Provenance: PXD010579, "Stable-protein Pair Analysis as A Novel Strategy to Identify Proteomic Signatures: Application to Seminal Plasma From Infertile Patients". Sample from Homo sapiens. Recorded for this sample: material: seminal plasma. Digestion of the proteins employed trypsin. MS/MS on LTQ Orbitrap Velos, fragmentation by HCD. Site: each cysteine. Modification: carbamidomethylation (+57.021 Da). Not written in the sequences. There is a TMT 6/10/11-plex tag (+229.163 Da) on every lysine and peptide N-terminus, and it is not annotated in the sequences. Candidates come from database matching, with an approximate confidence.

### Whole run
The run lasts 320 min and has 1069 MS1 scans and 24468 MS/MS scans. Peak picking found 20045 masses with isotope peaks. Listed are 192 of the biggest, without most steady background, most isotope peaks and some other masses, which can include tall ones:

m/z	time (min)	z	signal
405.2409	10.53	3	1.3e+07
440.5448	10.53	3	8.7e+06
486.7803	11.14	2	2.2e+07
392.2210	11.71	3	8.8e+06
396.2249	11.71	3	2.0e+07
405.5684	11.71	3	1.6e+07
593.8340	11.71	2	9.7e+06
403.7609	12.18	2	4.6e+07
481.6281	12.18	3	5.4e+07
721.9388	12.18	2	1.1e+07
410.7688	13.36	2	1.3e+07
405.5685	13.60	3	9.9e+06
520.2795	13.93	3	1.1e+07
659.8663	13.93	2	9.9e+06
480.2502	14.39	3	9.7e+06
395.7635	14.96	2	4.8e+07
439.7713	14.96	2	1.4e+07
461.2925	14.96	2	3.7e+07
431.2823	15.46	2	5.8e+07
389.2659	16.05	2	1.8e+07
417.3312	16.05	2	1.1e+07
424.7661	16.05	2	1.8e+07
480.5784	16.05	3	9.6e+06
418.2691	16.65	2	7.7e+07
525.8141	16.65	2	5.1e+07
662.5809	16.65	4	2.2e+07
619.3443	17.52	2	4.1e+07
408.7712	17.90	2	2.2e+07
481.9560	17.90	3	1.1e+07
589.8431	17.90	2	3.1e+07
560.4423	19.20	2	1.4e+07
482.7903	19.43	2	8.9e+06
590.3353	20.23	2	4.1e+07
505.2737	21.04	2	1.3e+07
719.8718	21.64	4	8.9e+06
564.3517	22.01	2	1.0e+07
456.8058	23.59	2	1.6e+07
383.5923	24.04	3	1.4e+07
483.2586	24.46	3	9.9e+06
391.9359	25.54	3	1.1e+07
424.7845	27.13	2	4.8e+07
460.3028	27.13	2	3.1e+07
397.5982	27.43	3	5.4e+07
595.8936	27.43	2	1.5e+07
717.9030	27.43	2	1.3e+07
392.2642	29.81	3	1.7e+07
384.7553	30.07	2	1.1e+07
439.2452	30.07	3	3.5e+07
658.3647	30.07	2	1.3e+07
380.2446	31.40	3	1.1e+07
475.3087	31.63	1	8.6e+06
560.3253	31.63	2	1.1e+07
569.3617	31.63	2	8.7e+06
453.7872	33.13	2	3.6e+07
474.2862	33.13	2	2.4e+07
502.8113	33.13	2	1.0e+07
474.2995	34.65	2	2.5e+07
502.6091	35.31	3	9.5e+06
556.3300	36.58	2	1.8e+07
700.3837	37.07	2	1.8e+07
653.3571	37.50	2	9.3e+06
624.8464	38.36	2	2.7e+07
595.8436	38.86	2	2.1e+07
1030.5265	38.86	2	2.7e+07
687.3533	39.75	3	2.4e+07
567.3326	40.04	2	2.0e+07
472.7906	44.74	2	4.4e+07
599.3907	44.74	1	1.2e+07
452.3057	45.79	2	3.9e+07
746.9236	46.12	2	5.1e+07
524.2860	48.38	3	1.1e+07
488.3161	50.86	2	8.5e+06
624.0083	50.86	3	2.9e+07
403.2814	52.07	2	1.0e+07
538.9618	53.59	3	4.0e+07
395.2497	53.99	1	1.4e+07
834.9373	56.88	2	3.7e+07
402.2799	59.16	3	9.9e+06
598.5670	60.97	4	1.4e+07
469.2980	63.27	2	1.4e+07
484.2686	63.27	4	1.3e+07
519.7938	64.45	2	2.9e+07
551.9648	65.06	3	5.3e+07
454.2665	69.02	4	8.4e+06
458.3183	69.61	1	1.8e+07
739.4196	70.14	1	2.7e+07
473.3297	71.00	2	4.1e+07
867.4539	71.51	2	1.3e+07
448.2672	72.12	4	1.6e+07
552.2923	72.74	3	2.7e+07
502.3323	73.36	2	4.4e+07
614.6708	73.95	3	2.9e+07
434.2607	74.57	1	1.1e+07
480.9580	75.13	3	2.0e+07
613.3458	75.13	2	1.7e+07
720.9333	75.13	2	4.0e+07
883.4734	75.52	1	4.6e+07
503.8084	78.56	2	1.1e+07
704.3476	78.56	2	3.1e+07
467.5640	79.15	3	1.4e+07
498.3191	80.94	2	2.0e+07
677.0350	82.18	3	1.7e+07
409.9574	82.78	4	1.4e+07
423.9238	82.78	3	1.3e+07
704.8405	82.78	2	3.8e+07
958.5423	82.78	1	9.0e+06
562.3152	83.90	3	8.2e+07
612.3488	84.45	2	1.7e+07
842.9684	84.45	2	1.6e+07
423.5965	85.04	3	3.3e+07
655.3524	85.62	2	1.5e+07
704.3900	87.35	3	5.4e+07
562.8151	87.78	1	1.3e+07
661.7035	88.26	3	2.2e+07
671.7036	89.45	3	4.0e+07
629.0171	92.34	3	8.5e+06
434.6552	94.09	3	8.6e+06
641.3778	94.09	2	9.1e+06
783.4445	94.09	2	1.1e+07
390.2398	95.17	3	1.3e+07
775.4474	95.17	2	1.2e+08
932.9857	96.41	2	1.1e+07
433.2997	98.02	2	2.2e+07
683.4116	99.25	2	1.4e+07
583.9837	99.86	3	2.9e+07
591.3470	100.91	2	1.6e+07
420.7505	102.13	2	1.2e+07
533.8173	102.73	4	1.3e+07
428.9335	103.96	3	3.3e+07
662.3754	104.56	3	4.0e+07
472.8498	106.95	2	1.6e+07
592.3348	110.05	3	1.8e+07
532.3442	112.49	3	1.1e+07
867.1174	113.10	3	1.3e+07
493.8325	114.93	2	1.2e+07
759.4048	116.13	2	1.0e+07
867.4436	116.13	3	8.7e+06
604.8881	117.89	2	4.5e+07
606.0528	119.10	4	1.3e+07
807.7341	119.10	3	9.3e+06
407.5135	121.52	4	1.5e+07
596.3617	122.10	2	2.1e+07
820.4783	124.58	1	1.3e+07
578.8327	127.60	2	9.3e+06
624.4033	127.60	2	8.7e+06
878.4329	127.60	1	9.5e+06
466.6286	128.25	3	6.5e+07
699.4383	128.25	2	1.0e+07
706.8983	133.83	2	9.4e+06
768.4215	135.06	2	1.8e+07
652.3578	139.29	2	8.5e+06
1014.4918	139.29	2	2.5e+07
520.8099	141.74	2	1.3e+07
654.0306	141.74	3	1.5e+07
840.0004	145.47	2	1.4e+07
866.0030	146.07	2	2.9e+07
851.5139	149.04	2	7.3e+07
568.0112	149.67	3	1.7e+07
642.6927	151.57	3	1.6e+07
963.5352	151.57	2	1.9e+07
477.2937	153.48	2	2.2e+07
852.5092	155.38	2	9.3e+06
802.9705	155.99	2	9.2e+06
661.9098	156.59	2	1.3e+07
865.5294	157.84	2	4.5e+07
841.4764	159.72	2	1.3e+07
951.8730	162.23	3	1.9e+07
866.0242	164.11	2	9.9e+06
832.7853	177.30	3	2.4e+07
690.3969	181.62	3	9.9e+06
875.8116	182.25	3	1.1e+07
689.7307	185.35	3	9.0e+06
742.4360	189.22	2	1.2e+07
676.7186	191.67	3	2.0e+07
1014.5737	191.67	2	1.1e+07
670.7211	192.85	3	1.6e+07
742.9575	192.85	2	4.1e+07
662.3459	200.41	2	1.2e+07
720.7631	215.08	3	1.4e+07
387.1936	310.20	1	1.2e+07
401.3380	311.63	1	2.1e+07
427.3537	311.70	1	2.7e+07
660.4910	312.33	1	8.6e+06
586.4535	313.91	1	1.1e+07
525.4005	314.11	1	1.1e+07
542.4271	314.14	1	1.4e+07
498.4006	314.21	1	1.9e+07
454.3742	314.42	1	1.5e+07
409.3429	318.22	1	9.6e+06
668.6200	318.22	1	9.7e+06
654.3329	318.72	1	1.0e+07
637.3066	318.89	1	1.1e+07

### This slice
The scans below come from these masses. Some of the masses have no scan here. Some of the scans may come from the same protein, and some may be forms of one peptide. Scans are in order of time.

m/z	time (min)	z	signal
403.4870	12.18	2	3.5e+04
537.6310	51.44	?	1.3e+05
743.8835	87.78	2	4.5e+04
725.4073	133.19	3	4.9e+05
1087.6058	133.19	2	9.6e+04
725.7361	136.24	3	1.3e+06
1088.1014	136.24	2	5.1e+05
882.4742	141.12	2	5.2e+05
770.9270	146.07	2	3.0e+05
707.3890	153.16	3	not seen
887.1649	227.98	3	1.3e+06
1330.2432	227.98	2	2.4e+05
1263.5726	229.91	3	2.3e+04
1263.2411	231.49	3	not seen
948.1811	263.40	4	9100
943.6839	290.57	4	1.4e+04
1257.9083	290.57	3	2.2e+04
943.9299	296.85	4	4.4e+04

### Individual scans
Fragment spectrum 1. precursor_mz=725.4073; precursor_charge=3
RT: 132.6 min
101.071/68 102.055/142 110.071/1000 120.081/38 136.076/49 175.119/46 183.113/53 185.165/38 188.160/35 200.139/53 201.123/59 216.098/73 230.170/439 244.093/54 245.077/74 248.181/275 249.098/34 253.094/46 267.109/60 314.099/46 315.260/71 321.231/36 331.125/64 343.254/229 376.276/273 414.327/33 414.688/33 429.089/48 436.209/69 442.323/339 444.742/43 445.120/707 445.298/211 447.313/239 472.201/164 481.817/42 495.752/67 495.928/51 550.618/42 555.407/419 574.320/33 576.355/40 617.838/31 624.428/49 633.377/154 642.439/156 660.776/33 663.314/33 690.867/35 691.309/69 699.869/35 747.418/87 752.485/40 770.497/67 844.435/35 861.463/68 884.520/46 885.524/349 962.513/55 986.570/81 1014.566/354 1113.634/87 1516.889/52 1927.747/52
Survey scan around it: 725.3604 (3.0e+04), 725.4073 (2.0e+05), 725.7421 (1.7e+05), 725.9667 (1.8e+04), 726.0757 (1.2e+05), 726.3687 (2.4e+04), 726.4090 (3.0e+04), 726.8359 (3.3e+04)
Peak identities: 376.276 -> y1 +K, 447.313 -> y2 +A, 576.355 -> y3 +E, 633.377 -> y4 +G, 747.418 -> y5 +N, 861.463 -> y6 +N, 962.513 -> y7 +T, 343.254 -> b1 +I, 442.323 -> b2 +V, 555.407 -> b3 +I, 642.439 -> b4 +S, 770.497 -> b5 +Q, 885.524 -> b6 +D, 1014.566 -> b7 +E, 1113.634 -> b8 +V, 844.435 -> y6-NH3, 624.428 -> b4-H2O, 752.485 -> b5-H2O, 315.260 -> a1, 414.327 -> a2, 986.570 -> a7, 331.125 -> int SQD, 472.201 -> int QDEV, 101.071 -> immonium Q, 102.055 -> immonium E, 230.170 -> intact tag
Candidate: IVISQDEVVTNNGEAK - 0.99

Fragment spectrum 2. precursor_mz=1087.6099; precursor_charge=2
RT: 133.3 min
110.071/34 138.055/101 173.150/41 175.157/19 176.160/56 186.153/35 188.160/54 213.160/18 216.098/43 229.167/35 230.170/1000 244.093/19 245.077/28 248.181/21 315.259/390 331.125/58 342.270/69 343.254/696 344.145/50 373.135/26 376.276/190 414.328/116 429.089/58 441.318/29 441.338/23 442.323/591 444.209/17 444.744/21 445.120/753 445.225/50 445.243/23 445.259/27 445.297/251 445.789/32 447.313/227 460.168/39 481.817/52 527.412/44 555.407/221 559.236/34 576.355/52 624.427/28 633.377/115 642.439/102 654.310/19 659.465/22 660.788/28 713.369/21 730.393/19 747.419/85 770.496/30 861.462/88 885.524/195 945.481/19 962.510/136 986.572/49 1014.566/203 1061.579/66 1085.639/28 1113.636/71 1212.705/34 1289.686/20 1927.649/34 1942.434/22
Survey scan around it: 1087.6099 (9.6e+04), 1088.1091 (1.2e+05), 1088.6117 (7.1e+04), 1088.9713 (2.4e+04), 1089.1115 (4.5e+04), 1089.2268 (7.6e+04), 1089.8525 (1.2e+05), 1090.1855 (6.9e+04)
The same neutral mass as scan 1, at another charge. The peaks in common include that scan's b8, y1, y2, y3, y4, y5, y6 and y7.
Peak identities: 376.276 -> y1 +K, 447.313 -> y2 +A, 576.355 -> y3 +E, 633.377 -> y4 +G, 747.419 -> y5 +N, 861.462 -> y6 +N, 962.510 -> y7 +T, 1061.579 -> y8 +V, 1289.686 -> y10 +EV, 343.254 -> b1 +I, 442.323 -> b2 +V, 555.407 -> b3 +I, 642.439 -> b4 +S, 770.496 -> b5 +Q, 885.524 -> b6 +D, 1014.566 -> b7 +E, 1113.636 -> b8 +V, 1212.705 -> b9 +V, 730.393 -> y5-NH3, 945.481 -> y7-NH3, 624.427 -> b4-H2O, 315.259 -> a1, 414.328 -> a2, 527.412 -> a3, 986.572 -> a7, 1085.639 -> a8, 213.160 -> int VI, 216.098 -> int SQ, 244.093 -> int QD, 245.077 -> int DE, 331.125 -> int SQD, 344.145 -> int DEV, 373.135 -> int QDE, 444.209 -> int ISQD, 460.168 -> int SQDE, 230.170 -> intact tag
Candidate: IVISQDEVVTNNGEAK - 0.99

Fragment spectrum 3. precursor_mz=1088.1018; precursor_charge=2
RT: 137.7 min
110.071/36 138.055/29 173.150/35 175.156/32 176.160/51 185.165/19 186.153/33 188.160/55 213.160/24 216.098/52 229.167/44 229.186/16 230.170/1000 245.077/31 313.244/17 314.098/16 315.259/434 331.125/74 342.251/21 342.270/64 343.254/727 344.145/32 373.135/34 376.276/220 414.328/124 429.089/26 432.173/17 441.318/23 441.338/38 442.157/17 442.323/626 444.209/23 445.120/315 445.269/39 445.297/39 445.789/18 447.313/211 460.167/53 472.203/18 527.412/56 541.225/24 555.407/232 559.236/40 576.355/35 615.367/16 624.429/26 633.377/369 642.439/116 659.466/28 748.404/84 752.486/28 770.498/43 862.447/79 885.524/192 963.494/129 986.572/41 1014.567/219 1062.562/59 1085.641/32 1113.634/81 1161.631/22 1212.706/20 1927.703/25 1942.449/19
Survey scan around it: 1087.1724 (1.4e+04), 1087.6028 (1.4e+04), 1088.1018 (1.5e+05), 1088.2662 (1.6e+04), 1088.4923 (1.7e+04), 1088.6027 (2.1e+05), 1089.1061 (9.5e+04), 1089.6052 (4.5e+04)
Against scan 2, this peptide measures about 0.98 Da heavier. Recurring here: that scan's b6, b7, b8, b9, y1, y2, y3 and y4. Moved by the same mass: that scan's y5 to 748.404, y6 to 862.447, y7 to 963.494, y8 to 1062.562.
Peak identities: 376.276 -> y1 +K, 447.313 -> y2 +A, 576.355 -> y3 +E, 633.377 -> y4 +G, 748.404 -> y5 +N[+0.9840], 862.447 -> y6 +N, 963.494 -> y7 +T, 1062.562 -> y8 +V, 1161.631 -> y9 +V, 343.254 -> b1 +I, 442.323 -> b2 +V, 555.407 -> b3 +I, 642.439 -> b4 +S, 770.498 -> b5 +Q, 885.524 -> b6 +D, 1014.567 -> b7 +E, 1113.634 -> b8 +V, 1212.706 -> b9 +V, 615.367 -> y4-H2O, 624.429 -> b4-H2O, 752.486 -> b5-H2O, 315.259 -> a1, 414.328 -> a2, 527.412 -> a3, 986.572 -> a7, 1085.641 -> a8, 185.165 -> int VI-CO, 213.160 -> int VI, 216.098 -> int SQ, 245.077 -> int DE, 331.125 -> int SQD, 344.145 -> int DEV, 373.135 -> int QDE, 444.209 -> int ISQD, 460.167 -> int SQDE, 472.203 -> int QDEV, 230.170 -> intact tag
Candidate: IVISQDEVVTNN[+0.9840]GEAK - 0.99

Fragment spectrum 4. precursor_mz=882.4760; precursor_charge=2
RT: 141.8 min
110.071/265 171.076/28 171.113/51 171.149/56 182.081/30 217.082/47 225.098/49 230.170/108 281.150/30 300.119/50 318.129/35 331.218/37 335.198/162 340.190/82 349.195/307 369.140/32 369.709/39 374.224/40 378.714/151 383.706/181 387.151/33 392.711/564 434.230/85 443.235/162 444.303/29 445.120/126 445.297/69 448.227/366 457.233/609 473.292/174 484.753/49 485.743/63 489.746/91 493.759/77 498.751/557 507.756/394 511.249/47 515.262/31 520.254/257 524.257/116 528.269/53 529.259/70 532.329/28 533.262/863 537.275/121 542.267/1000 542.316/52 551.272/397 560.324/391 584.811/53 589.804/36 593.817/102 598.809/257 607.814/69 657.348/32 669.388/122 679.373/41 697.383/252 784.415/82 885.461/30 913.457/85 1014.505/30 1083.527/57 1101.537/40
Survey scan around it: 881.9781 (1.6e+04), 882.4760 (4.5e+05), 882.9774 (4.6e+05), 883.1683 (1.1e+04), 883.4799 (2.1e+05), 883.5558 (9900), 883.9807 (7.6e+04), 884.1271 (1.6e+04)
Peak identities: 182.081 -> y1 +Y, 281.150 -> y2 +V, 374.224 -> b2 +SG, 473.292 -> b3 +V, 560.324 -> b4 +S, 697.383 -> b5 +H, 784.415 -> b6 +S, 913.457 -> b7 +E, 457.233 -> b7++, 1014.505 -> b8 +T, 507.756 -> b8++, 1101.537 -> b9 +S, 551.272 -> b9++, 607.814 -> b10++ +L, 657.348 -> b11++ +V, 542.316 -> b4-H2O, 679.373 -> b5-H2O, 448.227 -> b7-H2O++, 498.751 -> b8-H2O++, 1083.527 -> b9-H2O, 542.267 -> b9-H2O++, 598.809 -> b10-H2O++, 445.297 -> a3, 532.329 -> a4, 669.388 -> a5, 885.461 -> a7, 171.113 -> int VA, 217.082 -> int SE, 225.098 -> int SH, 300.119 -> int SET-H2O, 318.129 -> int SET, 110.071 -> immonium H, 230.170 -> intact tag
Candidate: SGVSHSETSLVAVVY - 0.99

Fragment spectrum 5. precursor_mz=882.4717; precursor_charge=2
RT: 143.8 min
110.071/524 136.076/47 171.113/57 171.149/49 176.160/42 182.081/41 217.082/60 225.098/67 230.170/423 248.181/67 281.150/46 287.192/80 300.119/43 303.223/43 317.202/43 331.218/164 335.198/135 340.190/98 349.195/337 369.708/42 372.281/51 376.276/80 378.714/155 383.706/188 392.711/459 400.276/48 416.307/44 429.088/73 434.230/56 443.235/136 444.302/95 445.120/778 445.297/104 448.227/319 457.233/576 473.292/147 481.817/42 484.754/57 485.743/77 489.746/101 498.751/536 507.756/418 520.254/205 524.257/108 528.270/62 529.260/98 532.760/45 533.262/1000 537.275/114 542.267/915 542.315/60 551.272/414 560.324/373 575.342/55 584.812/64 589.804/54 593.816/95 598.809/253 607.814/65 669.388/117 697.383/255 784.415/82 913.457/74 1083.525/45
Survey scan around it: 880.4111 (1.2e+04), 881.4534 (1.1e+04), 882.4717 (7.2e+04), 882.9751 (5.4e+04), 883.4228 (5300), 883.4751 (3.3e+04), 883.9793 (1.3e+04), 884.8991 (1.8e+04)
The same precursor as scan 4, but 2 min later. Recurring here: that scan's b6, b7, b7++, b8++, b9++, b10++, y1 and y2.
Peak identities: 182.081 -> y1 +Y, 281.150 -> y2 +V, 317.202 -> b1 +S, 473.292 -> b3 +GV, 560.324 -> b4 +S, 697.383 -> b5 +H, 784.415 -> b6 +S, 913.457 -> b7 +E, 457.233 -> b7++, 507.756 -> b8++ +T, 551.272 -> b9++ +S, 607.814 -> b10++ +L, 542.315 -> b4-H2O, 448.227 -> b7-H2O++, 498.751 -> b8-H2O++, 1083.525 -> b9-H2O, 542.267 -> b9-H2O++, 598.809 -> b10-H2O++, 445.297 -> a3, 669.388 -> a5, 171.113 -> int VA, 217.082 -> int SE, 225.098 -> int SH, 110.071 -> immonium H, 136.076 -> immonium Y, 230.170 -> intact tag
Candidate: SGVSHSETSLVAVVY - 0.99

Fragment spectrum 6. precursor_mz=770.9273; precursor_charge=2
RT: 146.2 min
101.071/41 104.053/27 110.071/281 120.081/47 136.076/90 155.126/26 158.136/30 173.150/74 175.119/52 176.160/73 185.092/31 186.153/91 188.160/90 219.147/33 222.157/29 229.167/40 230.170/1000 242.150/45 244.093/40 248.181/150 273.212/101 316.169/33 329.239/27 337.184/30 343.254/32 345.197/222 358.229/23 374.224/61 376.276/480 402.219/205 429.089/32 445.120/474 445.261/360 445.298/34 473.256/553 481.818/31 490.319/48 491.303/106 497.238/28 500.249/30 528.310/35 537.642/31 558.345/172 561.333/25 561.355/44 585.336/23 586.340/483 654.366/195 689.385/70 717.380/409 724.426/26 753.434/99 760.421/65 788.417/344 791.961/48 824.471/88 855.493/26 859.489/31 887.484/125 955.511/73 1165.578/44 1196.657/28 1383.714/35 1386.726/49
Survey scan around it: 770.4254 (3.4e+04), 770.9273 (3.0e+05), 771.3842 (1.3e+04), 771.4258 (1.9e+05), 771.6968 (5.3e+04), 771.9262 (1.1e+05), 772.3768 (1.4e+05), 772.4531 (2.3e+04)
Peak identities: 376.276 -> y1 +K, 491.303 -> y2 +D, 654.366 -> y3 +Y, 753.434 -> y4 +V, 824.471 -> y5 +A, 955.511 -> y6 +M, 1196.657 -> y9 +GAL, 345.197 -> b1 +D, 402.219 -> b2 +G, 473.256 -> b3 +A, 586.340 -> b4 +L, 717.380 -> b5 +M, 788.417 -> b6 +A, 887.484 -> b7 +V, 1165.578 -> b9 +YD, 374.224 -> a2, 445.261 -> a3, 558.345 -> a4, 689.385 -> a5, 760.421 -> a6, 859.489 -> a7, 242.150 -> int GAL, 316.169 -> int ALM, 104.053 -> immonium M, 136.076 -> immonium Y, 230.170 -> intact tag
Candidate: DGALMAVYDK - 0.99

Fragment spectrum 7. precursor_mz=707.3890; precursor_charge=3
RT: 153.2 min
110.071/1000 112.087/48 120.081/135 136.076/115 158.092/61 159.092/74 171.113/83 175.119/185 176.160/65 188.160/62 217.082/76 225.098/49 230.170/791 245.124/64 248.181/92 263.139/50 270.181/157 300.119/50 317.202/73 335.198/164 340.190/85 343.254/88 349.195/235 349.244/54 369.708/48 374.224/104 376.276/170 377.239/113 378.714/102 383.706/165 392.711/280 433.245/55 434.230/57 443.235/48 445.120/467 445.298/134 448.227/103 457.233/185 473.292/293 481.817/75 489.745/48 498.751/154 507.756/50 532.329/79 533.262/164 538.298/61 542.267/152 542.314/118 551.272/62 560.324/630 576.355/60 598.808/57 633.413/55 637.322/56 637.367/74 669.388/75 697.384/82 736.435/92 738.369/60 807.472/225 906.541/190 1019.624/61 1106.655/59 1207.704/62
Against scan 4, this peptide measures about 356.21 Da heavier. Shared peaks include scan 4's b2, b3, b4, b5, b7++, b8++ and b9++. Shifted by that mass: scan 4's y1 to 538.298 (y4 here), y2 to 637.367 (y5 here).
Peak identities: 175.119 -> y1 +R, 538.298 -> y4 +YLS, 637.367 -> y5 +V, 736.435 -> y6 +V, 807.472 -> y7 +A, 906.541 -> y8 +V, 1019.624 -> y9 +L, 1106.655 -> y10 +S, 1207.704 -> y11 +T, 317.202 -> b1 +S, 374.224 -> b2 +G, 473.292 -> b3 +V, 560.324 -> b4 +S, 697.384 -> b5 +H, 349.195 -> b5++, 392.711 -> b6++ +S, 457.233 -> b7++ +E, 507.756 -> b8++ +T, 551.272 -> b9++ +S, 158.092 -> y1-NH3, 245.124 -> y2-NH3, 542.314 -> b4-H2O, 340.190 -> b5-H2O++, 383.706 -> b6-H2O++, 448.227 -> b7-H2O++, 498.751 -> b8-H2O++, 542.267 -> b9-H2O++, 598.808 -> b10-H2O++, 445.298 -> a3, 532.329 -> a4, 669.388 -> a5, 171.113 -> int VA, 217.082 -> int SE, 225.098 -> int SH, 263.139 -> int VY, 270.181 -> int VAV, 433.245 -> int AVVY, 110.071 -> immonium H, 112.087 -> immonium R-NH3, 136.076 -> immonium Y, 230.170 -> intact tag
Candidate: SGVSHSETSLVAVVYLSR - 0.99

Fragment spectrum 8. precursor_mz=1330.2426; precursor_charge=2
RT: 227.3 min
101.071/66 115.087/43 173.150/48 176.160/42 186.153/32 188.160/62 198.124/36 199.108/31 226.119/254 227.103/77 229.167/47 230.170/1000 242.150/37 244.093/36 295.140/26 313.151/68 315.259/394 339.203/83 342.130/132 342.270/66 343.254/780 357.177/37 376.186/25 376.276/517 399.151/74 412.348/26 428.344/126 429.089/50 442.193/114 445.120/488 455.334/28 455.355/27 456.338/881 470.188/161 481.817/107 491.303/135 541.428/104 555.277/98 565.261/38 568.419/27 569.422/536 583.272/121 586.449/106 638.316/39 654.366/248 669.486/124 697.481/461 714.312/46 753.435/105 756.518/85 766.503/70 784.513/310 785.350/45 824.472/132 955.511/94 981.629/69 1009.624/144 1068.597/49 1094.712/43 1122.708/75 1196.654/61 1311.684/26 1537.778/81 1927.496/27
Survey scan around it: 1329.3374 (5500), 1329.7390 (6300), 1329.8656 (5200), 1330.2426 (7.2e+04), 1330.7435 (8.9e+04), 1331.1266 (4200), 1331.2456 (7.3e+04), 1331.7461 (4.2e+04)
Compared with scan 6, this peptide measures about 1118.63 Da heavier. The peaks in common include that scan's y1, y2, y3, y4, y5, y6 and y9.
Peak identities: 376.276 -> y1 +K, 491.303 -> y2 +D, 654.366 -> y3 +Y, 753.435 -> y4 +V, 824.472 -> y5 +A, 955.511 -> y6 +M, 1068.597 -> y7 +L, 1196.654 -> y9 +GA, 1311.684 -> y10 +D, 1537.778 -> y12 +PE, 343.254 -> b1 +I, 456.338 -> b2 +L, 569.422 -> b3 +L, 697.481 -> b4 +Q, 784.513 -> b5 +S, 1009.624 -> b7 +PQ, 1122.708 -> b8 +L, 766.503 -> b5-H2O, 315.259 -> a1, 428.344 -> a2, 541.428 -> a3, 669.486 -> a4, 756.518 -> a5, 981.629 -> a7, 1094.712 -> a8, 198.124 -> int PQ-CO, 199.108 -> int PE-CO, 226.119 -> int PQ, 227.103 -> int PE, 242.150 -> int LQ, 244.093 -> int DGA, 295.140 -> int QSP-H2O, 313.151 -> int QSP, 339.203 -> int PQL, 342.130 -> int PED, 357.177 -> int DGAL, 399.151 -> int PEDG, 470.188 -> int PEDGA, 583.272 -> int PEDGAL, 101.071 -> immonium Q, 230.170 -> intact tag
Candidate: ILLQSPQLPEDGALMAVYDK - 0.99

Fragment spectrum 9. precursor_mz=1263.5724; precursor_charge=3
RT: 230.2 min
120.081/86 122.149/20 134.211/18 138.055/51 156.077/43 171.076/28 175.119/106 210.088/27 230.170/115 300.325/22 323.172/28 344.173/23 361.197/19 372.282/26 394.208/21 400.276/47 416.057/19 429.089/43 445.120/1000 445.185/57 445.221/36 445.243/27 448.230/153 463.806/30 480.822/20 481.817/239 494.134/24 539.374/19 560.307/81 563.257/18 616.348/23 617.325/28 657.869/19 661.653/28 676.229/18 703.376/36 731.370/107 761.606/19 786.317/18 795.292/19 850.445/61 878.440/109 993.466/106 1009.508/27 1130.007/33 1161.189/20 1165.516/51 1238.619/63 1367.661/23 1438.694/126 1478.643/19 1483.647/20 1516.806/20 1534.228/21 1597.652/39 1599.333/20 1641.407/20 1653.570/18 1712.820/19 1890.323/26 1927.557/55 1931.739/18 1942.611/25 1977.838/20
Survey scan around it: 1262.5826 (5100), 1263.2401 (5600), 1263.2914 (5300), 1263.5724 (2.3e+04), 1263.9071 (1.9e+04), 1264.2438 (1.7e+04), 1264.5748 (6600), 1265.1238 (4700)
Peak identities: 175.119 -> y1 +R, 361.197 -> y2 +W, 448.230 -> y3 +S, 563.257 -> y4 +D, 1009.508 -> y8, 1238.619 -> y11 +GTA, 1367.661 -> y12 +E, 1438.694 -> y13 +A, 400.276 -> b2 +GL, 560.307 -> b3 +C, 617.325 -> b4 +G, 731.370 -> b5 +N, 878.440 -> b6 +F, 993.466 -> b7 +N[+0.9840], 1165.516 -> b9 +GD, 1597.652 -> b13, 344.173 -> y2-NH3, 372.282 -> a2, 703.376 -> a5, 850.445 -> a6, 445.185 -> int LCGN, 120.081 -> immonium F, 230.170 -> intact tag
Candidate: GLCGNFN[+0.9840]GDTTDDFTTSM[+15.9949]GIAEGTASLFVDSWR - 0.99

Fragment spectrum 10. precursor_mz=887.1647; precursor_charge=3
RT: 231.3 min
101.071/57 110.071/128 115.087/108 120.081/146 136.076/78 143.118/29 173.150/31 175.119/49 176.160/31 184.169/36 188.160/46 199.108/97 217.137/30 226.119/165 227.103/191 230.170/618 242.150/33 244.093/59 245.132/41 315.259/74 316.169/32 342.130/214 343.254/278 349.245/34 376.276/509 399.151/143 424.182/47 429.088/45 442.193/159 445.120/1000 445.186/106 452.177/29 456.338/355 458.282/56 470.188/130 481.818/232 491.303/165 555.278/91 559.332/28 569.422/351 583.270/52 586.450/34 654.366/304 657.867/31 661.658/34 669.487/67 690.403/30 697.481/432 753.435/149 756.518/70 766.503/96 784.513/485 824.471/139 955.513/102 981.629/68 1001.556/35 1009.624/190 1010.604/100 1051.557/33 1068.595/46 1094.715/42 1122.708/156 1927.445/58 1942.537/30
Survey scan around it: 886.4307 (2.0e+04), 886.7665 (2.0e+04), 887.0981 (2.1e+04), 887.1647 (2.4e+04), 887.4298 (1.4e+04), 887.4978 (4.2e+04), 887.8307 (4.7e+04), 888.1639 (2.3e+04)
The same neutral mass as scan 8, in a different charge state, but 4 min later. Recurring here: scan 8's b8, y1, y2, y3, y4, y5, y6 and y7.
Peak identities: 376.276 -> y1 +K, 491.303 -> y2 +D, 654.366 -> y3 +Y, 753.435 -> y4 +V, 824.471 -> y5 +A, 955.513 -> y6 +M, 1068.595 -> y7 +L, 343.254 -> b1 +I, 456.338 -> b2 +L, 569.422 -> b3 +L, 697.481 -> b4 +Q, 784.513 -> b5 +S, 1009.624 -> b7 +PQ, 1122.708 -> b8 +L, 766.503 -> b5-H2O, 315.259 -> a1, 669.487 -> a4, 756.518 -> a5, 981.629 -> a7, 1094.715 -> a8, 199.108 -> int PE-CO, 217.137 -> int LM-CO, 226.119 -> int PQ, 227.103 -> int PE, 242.150 -> int LQ, 244.093 -> int DGA, 245.132 -> int LM, 316.169 -> int ALM, 342.130 -> int PED, 399.151 -> int PEDG, 470.188 -> int PEDGA, 583.270 -> int PEDGAL, 101.071 -> immonium Q, 136.076 -> immonium Y, 230.170 -> intact tag
Candidate: ILLQSPQLPEDGALMAVYDK - 0.99

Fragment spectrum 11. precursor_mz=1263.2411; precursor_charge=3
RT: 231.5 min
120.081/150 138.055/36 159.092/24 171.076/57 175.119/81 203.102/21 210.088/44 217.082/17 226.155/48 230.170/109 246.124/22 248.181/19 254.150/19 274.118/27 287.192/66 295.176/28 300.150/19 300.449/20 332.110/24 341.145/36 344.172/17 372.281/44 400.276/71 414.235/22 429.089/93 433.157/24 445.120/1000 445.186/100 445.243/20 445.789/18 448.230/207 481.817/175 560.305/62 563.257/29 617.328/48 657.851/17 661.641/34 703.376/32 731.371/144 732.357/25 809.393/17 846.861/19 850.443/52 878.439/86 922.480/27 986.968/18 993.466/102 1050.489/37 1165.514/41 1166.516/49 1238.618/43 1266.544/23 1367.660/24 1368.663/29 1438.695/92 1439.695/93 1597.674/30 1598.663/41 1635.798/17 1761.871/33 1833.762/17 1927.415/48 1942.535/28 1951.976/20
Against scan 9, this peptide measures about 0.99 Da lighter. The peaks in common include that scan's b5, b6, y1, y3, y4, y11, y12 and y13.
Peak identities: 175.119 -> y1 +R, 448.230 -> y3 +SW, 563.257 -> y4 +D, 809.393 -> y6 +FV, 922.480 -> y7 +L, 1238.618 -> y11, 1367.660 -> y12 +E, 1438.695 -> y13 +A, 287.192 -> b1 +G, 400.276 -> b2 +L, 560.305 -> b3 +C, 617.328 -> b4 +G, 731.371 -> b5 +N, 878.439 -> b6 +F, 344.172 -> y2-NH3, 372.281 -> a2, 703.376 -> a5, 850.443 -> a6, 332.110 -> int TDD, 433.157 -> int DTTD, 445.186 -> int LCGN, 120.081 -> immonium F, 159.092 -> immonium W, 230.170 -> intact tag, 1368.663 -> y12 iso1, 1439.695 -> y13 iso1
Candidate: GLCGNFNGDTTDDFTTSM[+15.9949]GIAEGTASLFVDSWR - 0.90

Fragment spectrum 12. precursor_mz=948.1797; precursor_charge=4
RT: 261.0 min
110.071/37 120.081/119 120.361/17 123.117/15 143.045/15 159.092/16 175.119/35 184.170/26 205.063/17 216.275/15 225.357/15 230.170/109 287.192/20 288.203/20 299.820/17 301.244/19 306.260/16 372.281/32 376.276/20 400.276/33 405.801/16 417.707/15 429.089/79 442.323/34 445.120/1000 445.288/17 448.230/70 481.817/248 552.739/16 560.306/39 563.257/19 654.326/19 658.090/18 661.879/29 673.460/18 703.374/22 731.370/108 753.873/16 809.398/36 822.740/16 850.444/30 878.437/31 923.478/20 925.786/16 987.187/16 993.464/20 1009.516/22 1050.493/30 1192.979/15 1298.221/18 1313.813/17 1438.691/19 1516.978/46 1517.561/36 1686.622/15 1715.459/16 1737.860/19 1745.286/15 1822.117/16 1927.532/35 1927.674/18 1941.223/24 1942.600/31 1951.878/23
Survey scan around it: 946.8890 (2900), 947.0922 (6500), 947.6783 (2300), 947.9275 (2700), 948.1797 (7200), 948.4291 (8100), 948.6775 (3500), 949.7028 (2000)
Peak identities: 175.119 -> y1 +R, 448.230 -> y3 +SW, 563.257 -> y4 +D, 809.398 -> y6 +FV, 1009.516 -> y8 +SL, 1438.691 -> y13, 287.192 -> b1 +G, 400.276 -> b2 +L, 560.306 -> b3 +C, 731.370 -> b5 +GN, 878.437 -> b6 +F, 993.464 -> b7 +N[+0.9840], 1050.493 -> b8 +G, 372.281 -> a2, 703.374 -> a5, 850.444 -> a6, 120.081 -> immonium F, 159.092 -> immonium W, 230.170 -> intact tag
Candidate: GLCGNFN[+0.9840]GDTTDDFTTSM[+15.9949]GIAEGTASLFVDSWR as its M+1 isotope - 0.90

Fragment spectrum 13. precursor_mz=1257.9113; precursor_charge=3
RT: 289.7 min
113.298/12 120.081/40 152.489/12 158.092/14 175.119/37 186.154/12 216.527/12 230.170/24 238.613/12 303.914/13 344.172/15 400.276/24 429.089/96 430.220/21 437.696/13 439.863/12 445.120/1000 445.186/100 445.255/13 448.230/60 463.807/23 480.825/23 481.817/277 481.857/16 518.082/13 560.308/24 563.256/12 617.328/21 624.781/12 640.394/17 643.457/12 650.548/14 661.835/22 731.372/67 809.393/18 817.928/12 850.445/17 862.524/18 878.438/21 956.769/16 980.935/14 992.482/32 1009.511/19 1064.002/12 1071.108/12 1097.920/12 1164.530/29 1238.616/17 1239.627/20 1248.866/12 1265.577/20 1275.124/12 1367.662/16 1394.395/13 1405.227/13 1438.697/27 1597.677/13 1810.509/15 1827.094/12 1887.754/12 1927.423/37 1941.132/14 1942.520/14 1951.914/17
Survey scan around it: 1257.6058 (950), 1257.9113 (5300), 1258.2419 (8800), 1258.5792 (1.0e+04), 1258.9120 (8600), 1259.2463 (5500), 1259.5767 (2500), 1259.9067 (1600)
Compared with scan 11, this peptide measures about 15.99 Da lighter. Recurring here: that scan's b6, y1, y3, y4, y6, y11, y12 and y13.
Peak identities: 175.119 -> y1 +R, 448.230 -> y3 +SW, 563.256 -> y4 +D, 809.393 -> y6 +FV, 1009.511 -> y8 +SL, 1238.616 -> y11 +GTA, 1367.662 -> y12 +E, 1438.697 -> y13 +A, 400.276 -> b2 +GL, 560.308 -> b3 +C, 617.328 -> b4 +G, 731.372 -> b5 +N, 878.438 -> b6 +F, 992.482 -> b7 +N, 1164.530 -> b9 +GD, 1265.577 -> b10 +T, 158.092 -> y1-NH3, 344.172 -> y2-NH3, 430.220 -> y3-H2O, 850.445 -> a6, 445.186 -> int LCGN, 120.081 -> immonium F, 230.170 -> intact tag, 1239.627 -> y11 iso1
Candidate: GLCGNFNGDTTDDFTTSMGIAEGTASLFVDSWR - 0.99

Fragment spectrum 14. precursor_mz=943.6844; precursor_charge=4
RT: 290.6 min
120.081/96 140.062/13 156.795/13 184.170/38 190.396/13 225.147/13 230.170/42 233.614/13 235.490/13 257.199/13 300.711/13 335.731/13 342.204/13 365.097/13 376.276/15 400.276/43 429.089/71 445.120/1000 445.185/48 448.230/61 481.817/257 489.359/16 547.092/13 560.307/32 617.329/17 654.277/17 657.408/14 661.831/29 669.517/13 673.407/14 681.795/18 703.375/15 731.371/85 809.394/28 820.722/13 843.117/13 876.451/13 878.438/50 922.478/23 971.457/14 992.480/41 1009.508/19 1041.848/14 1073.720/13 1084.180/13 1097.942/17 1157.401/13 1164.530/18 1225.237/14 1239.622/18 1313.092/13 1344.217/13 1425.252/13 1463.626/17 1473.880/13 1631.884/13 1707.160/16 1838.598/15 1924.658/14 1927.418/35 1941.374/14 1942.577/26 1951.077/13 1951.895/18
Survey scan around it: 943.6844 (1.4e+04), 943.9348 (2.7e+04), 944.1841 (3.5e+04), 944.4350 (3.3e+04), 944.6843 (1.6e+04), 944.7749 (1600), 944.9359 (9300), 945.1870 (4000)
Same neutral mass as scan 13, in a different charge state. Recurring here: that scan's b4, b5, b6, b7, b9, y3, y6 and y8.
Peak identities: 448.230 -> y3 +SWR, 809.394 -> y6 +FVD, 922.478 -> y7 +L, 1009.508 -> y8 +S, 400.276 -> b2 +GL, 560.307 -> b3 +C, 617.329 -> b4 +G, 731.371 -> b5 +N, 878.438 -> b6 +F, 992.480 -> b7 +N, 1164.530 -> b9 +GD, 703.375 -> a5, 120.081 -> immonium F, 230.170 -> intact tag
Candidate: GLCGNFNGDTTDDFTTSMGIAEGTASLFVDSWR - 0.90

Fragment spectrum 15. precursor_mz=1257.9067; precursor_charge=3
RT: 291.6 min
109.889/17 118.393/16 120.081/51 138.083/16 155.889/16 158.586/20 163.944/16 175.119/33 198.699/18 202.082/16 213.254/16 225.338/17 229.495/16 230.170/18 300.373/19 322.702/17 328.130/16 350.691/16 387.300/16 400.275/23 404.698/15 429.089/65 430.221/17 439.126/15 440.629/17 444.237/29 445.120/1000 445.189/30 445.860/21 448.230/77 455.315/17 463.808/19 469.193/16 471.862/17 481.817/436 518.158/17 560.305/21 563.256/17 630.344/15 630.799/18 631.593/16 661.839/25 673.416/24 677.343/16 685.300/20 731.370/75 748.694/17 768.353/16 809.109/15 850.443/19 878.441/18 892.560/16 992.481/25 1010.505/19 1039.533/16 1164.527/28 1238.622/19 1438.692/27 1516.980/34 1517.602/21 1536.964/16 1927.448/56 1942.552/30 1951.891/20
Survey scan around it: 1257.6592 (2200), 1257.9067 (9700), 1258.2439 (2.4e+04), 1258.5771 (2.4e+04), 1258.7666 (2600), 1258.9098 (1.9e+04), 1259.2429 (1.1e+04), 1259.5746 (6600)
Same neutral mass as scan 14, at another charge. Recurring here: scan 14's b2, b3, b5, b6, b7, b9 and y3.
Peak identities: 175.119 -> y1 +R, 448.230 -> y3 +SW, 563.256 -> y4 +D, 1238.622 -> y11, 1438.692 -> y13 +AE, 400.275 -> b2 +GL, 560.305 -> b3 +C, 731.370 -> b5 +GN, 878.441 -> b6 +F, 992.481 -> b7 +N, 1164.527 -> b9 +GD, 430.221 -> y3-H2O, 850.443 -> a6, 120.081 -> immonium F, 230.170 -> intact tag
Candidate: GLCGNFNGDTTDDFTTSMGIAEGTASLFVDSWR - 0.90

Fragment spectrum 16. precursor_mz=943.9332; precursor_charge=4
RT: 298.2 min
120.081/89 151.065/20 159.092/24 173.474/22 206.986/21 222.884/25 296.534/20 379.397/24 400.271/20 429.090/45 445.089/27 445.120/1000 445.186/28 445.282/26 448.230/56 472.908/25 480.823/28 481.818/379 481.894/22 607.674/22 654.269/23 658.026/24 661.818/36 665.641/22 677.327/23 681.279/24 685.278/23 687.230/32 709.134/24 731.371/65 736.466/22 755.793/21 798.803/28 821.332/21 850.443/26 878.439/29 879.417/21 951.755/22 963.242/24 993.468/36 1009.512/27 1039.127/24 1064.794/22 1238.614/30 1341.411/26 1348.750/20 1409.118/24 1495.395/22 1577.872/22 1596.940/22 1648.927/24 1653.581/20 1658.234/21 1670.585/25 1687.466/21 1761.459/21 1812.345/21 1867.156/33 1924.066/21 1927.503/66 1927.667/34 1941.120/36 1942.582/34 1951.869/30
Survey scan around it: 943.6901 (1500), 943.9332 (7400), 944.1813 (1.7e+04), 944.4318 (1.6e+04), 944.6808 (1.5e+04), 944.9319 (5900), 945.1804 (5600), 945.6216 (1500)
Peak identities: 448.230 -> y3 +SWR, 1009.512 -> y8, 1238.614 -> y11 +GTA, 731.371 -> b5, 878.439 -> b6 +F, 993.468 -> b7 +N[+0.9840], 850.443 -> a6, 120.081 -> immonium F, 159.092 -> immonium W
Candidate: GLCGNFN[+0.9840]GDTTDDFTTSMGIAEGTASLFVDSWR - 0.40 or GLCGNFNGDTTDDFTTSMGIAEGTASLFVDSWR as its M+1 isotope - 0.20
Deamidation and a 13C precursor both add about 1 Da.

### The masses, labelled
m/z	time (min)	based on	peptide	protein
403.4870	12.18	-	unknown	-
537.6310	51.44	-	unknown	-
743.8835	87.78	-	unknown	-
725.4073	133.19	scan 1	IVISQDEVVTNNGEAK	MUC6
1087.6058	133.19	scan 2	IVISQDEVVTNNGEAK	MUC6
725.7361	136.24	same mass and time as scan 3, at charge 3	IVISQDEVVTNN[+0.9840]GEAK	MUC6
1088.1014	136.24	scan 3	IVISQDEVVTNN[+0.9840]GEAK	MUC6
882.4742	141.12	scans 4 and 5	SGVSHSETSLVAVVY	MUC6
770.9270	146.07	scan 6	DGALMAVYDK	MUC6
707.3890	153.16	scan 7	SGVSHSETSLVAVVYLSR	MUC6
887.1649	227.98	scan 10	ILLQSPQLPEDGALMAVYDK	MUC6
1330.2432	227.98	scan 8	ILLQSPQLPEDGALMAVYDK	MUC6
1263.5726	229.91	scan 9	GLCGNFN[+0.9840]GDTTDDFTTSM[+15.9949]GIAEGTASLFVDSWR	MUC6
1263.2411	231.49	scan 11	GLCGNFNGDTTDDFTTSM[+15.9949]GIAEGTASLFVDSWR	MUC6
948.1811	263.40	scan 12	GLCGNFN[+0.9840]GDTTDDFTTSM[+15.9949]GIAEGTASLFVDSWR as its M+1 isotope	MUC6
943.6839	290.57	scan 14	GLCGNFNGDTTDDFTTSMGIAEGTASLFVDSWR	MUC6
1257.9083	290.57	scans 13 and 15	GLCGNFNGDTTDDFTTSMGIAEGTASLFVDSWR	MUC6
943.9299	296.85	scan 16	GLCGNFN[+0.9840]GDTTDDFTTSMGIAEGTASLFVDSWR (only a guess)	MUC6, if the peptide is right

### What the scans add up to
- Scans 1, 2, 3, 4, 5, 6, 7, 8, 9, 10, 11, 12, 13, 14 and 15: 6 peptides of Mucin-6 (MUC6, Q6W4X9). These scans cover residues 422-459, 463-478 and 531-563 of its 2439 residues. Scan 16 may belong here too.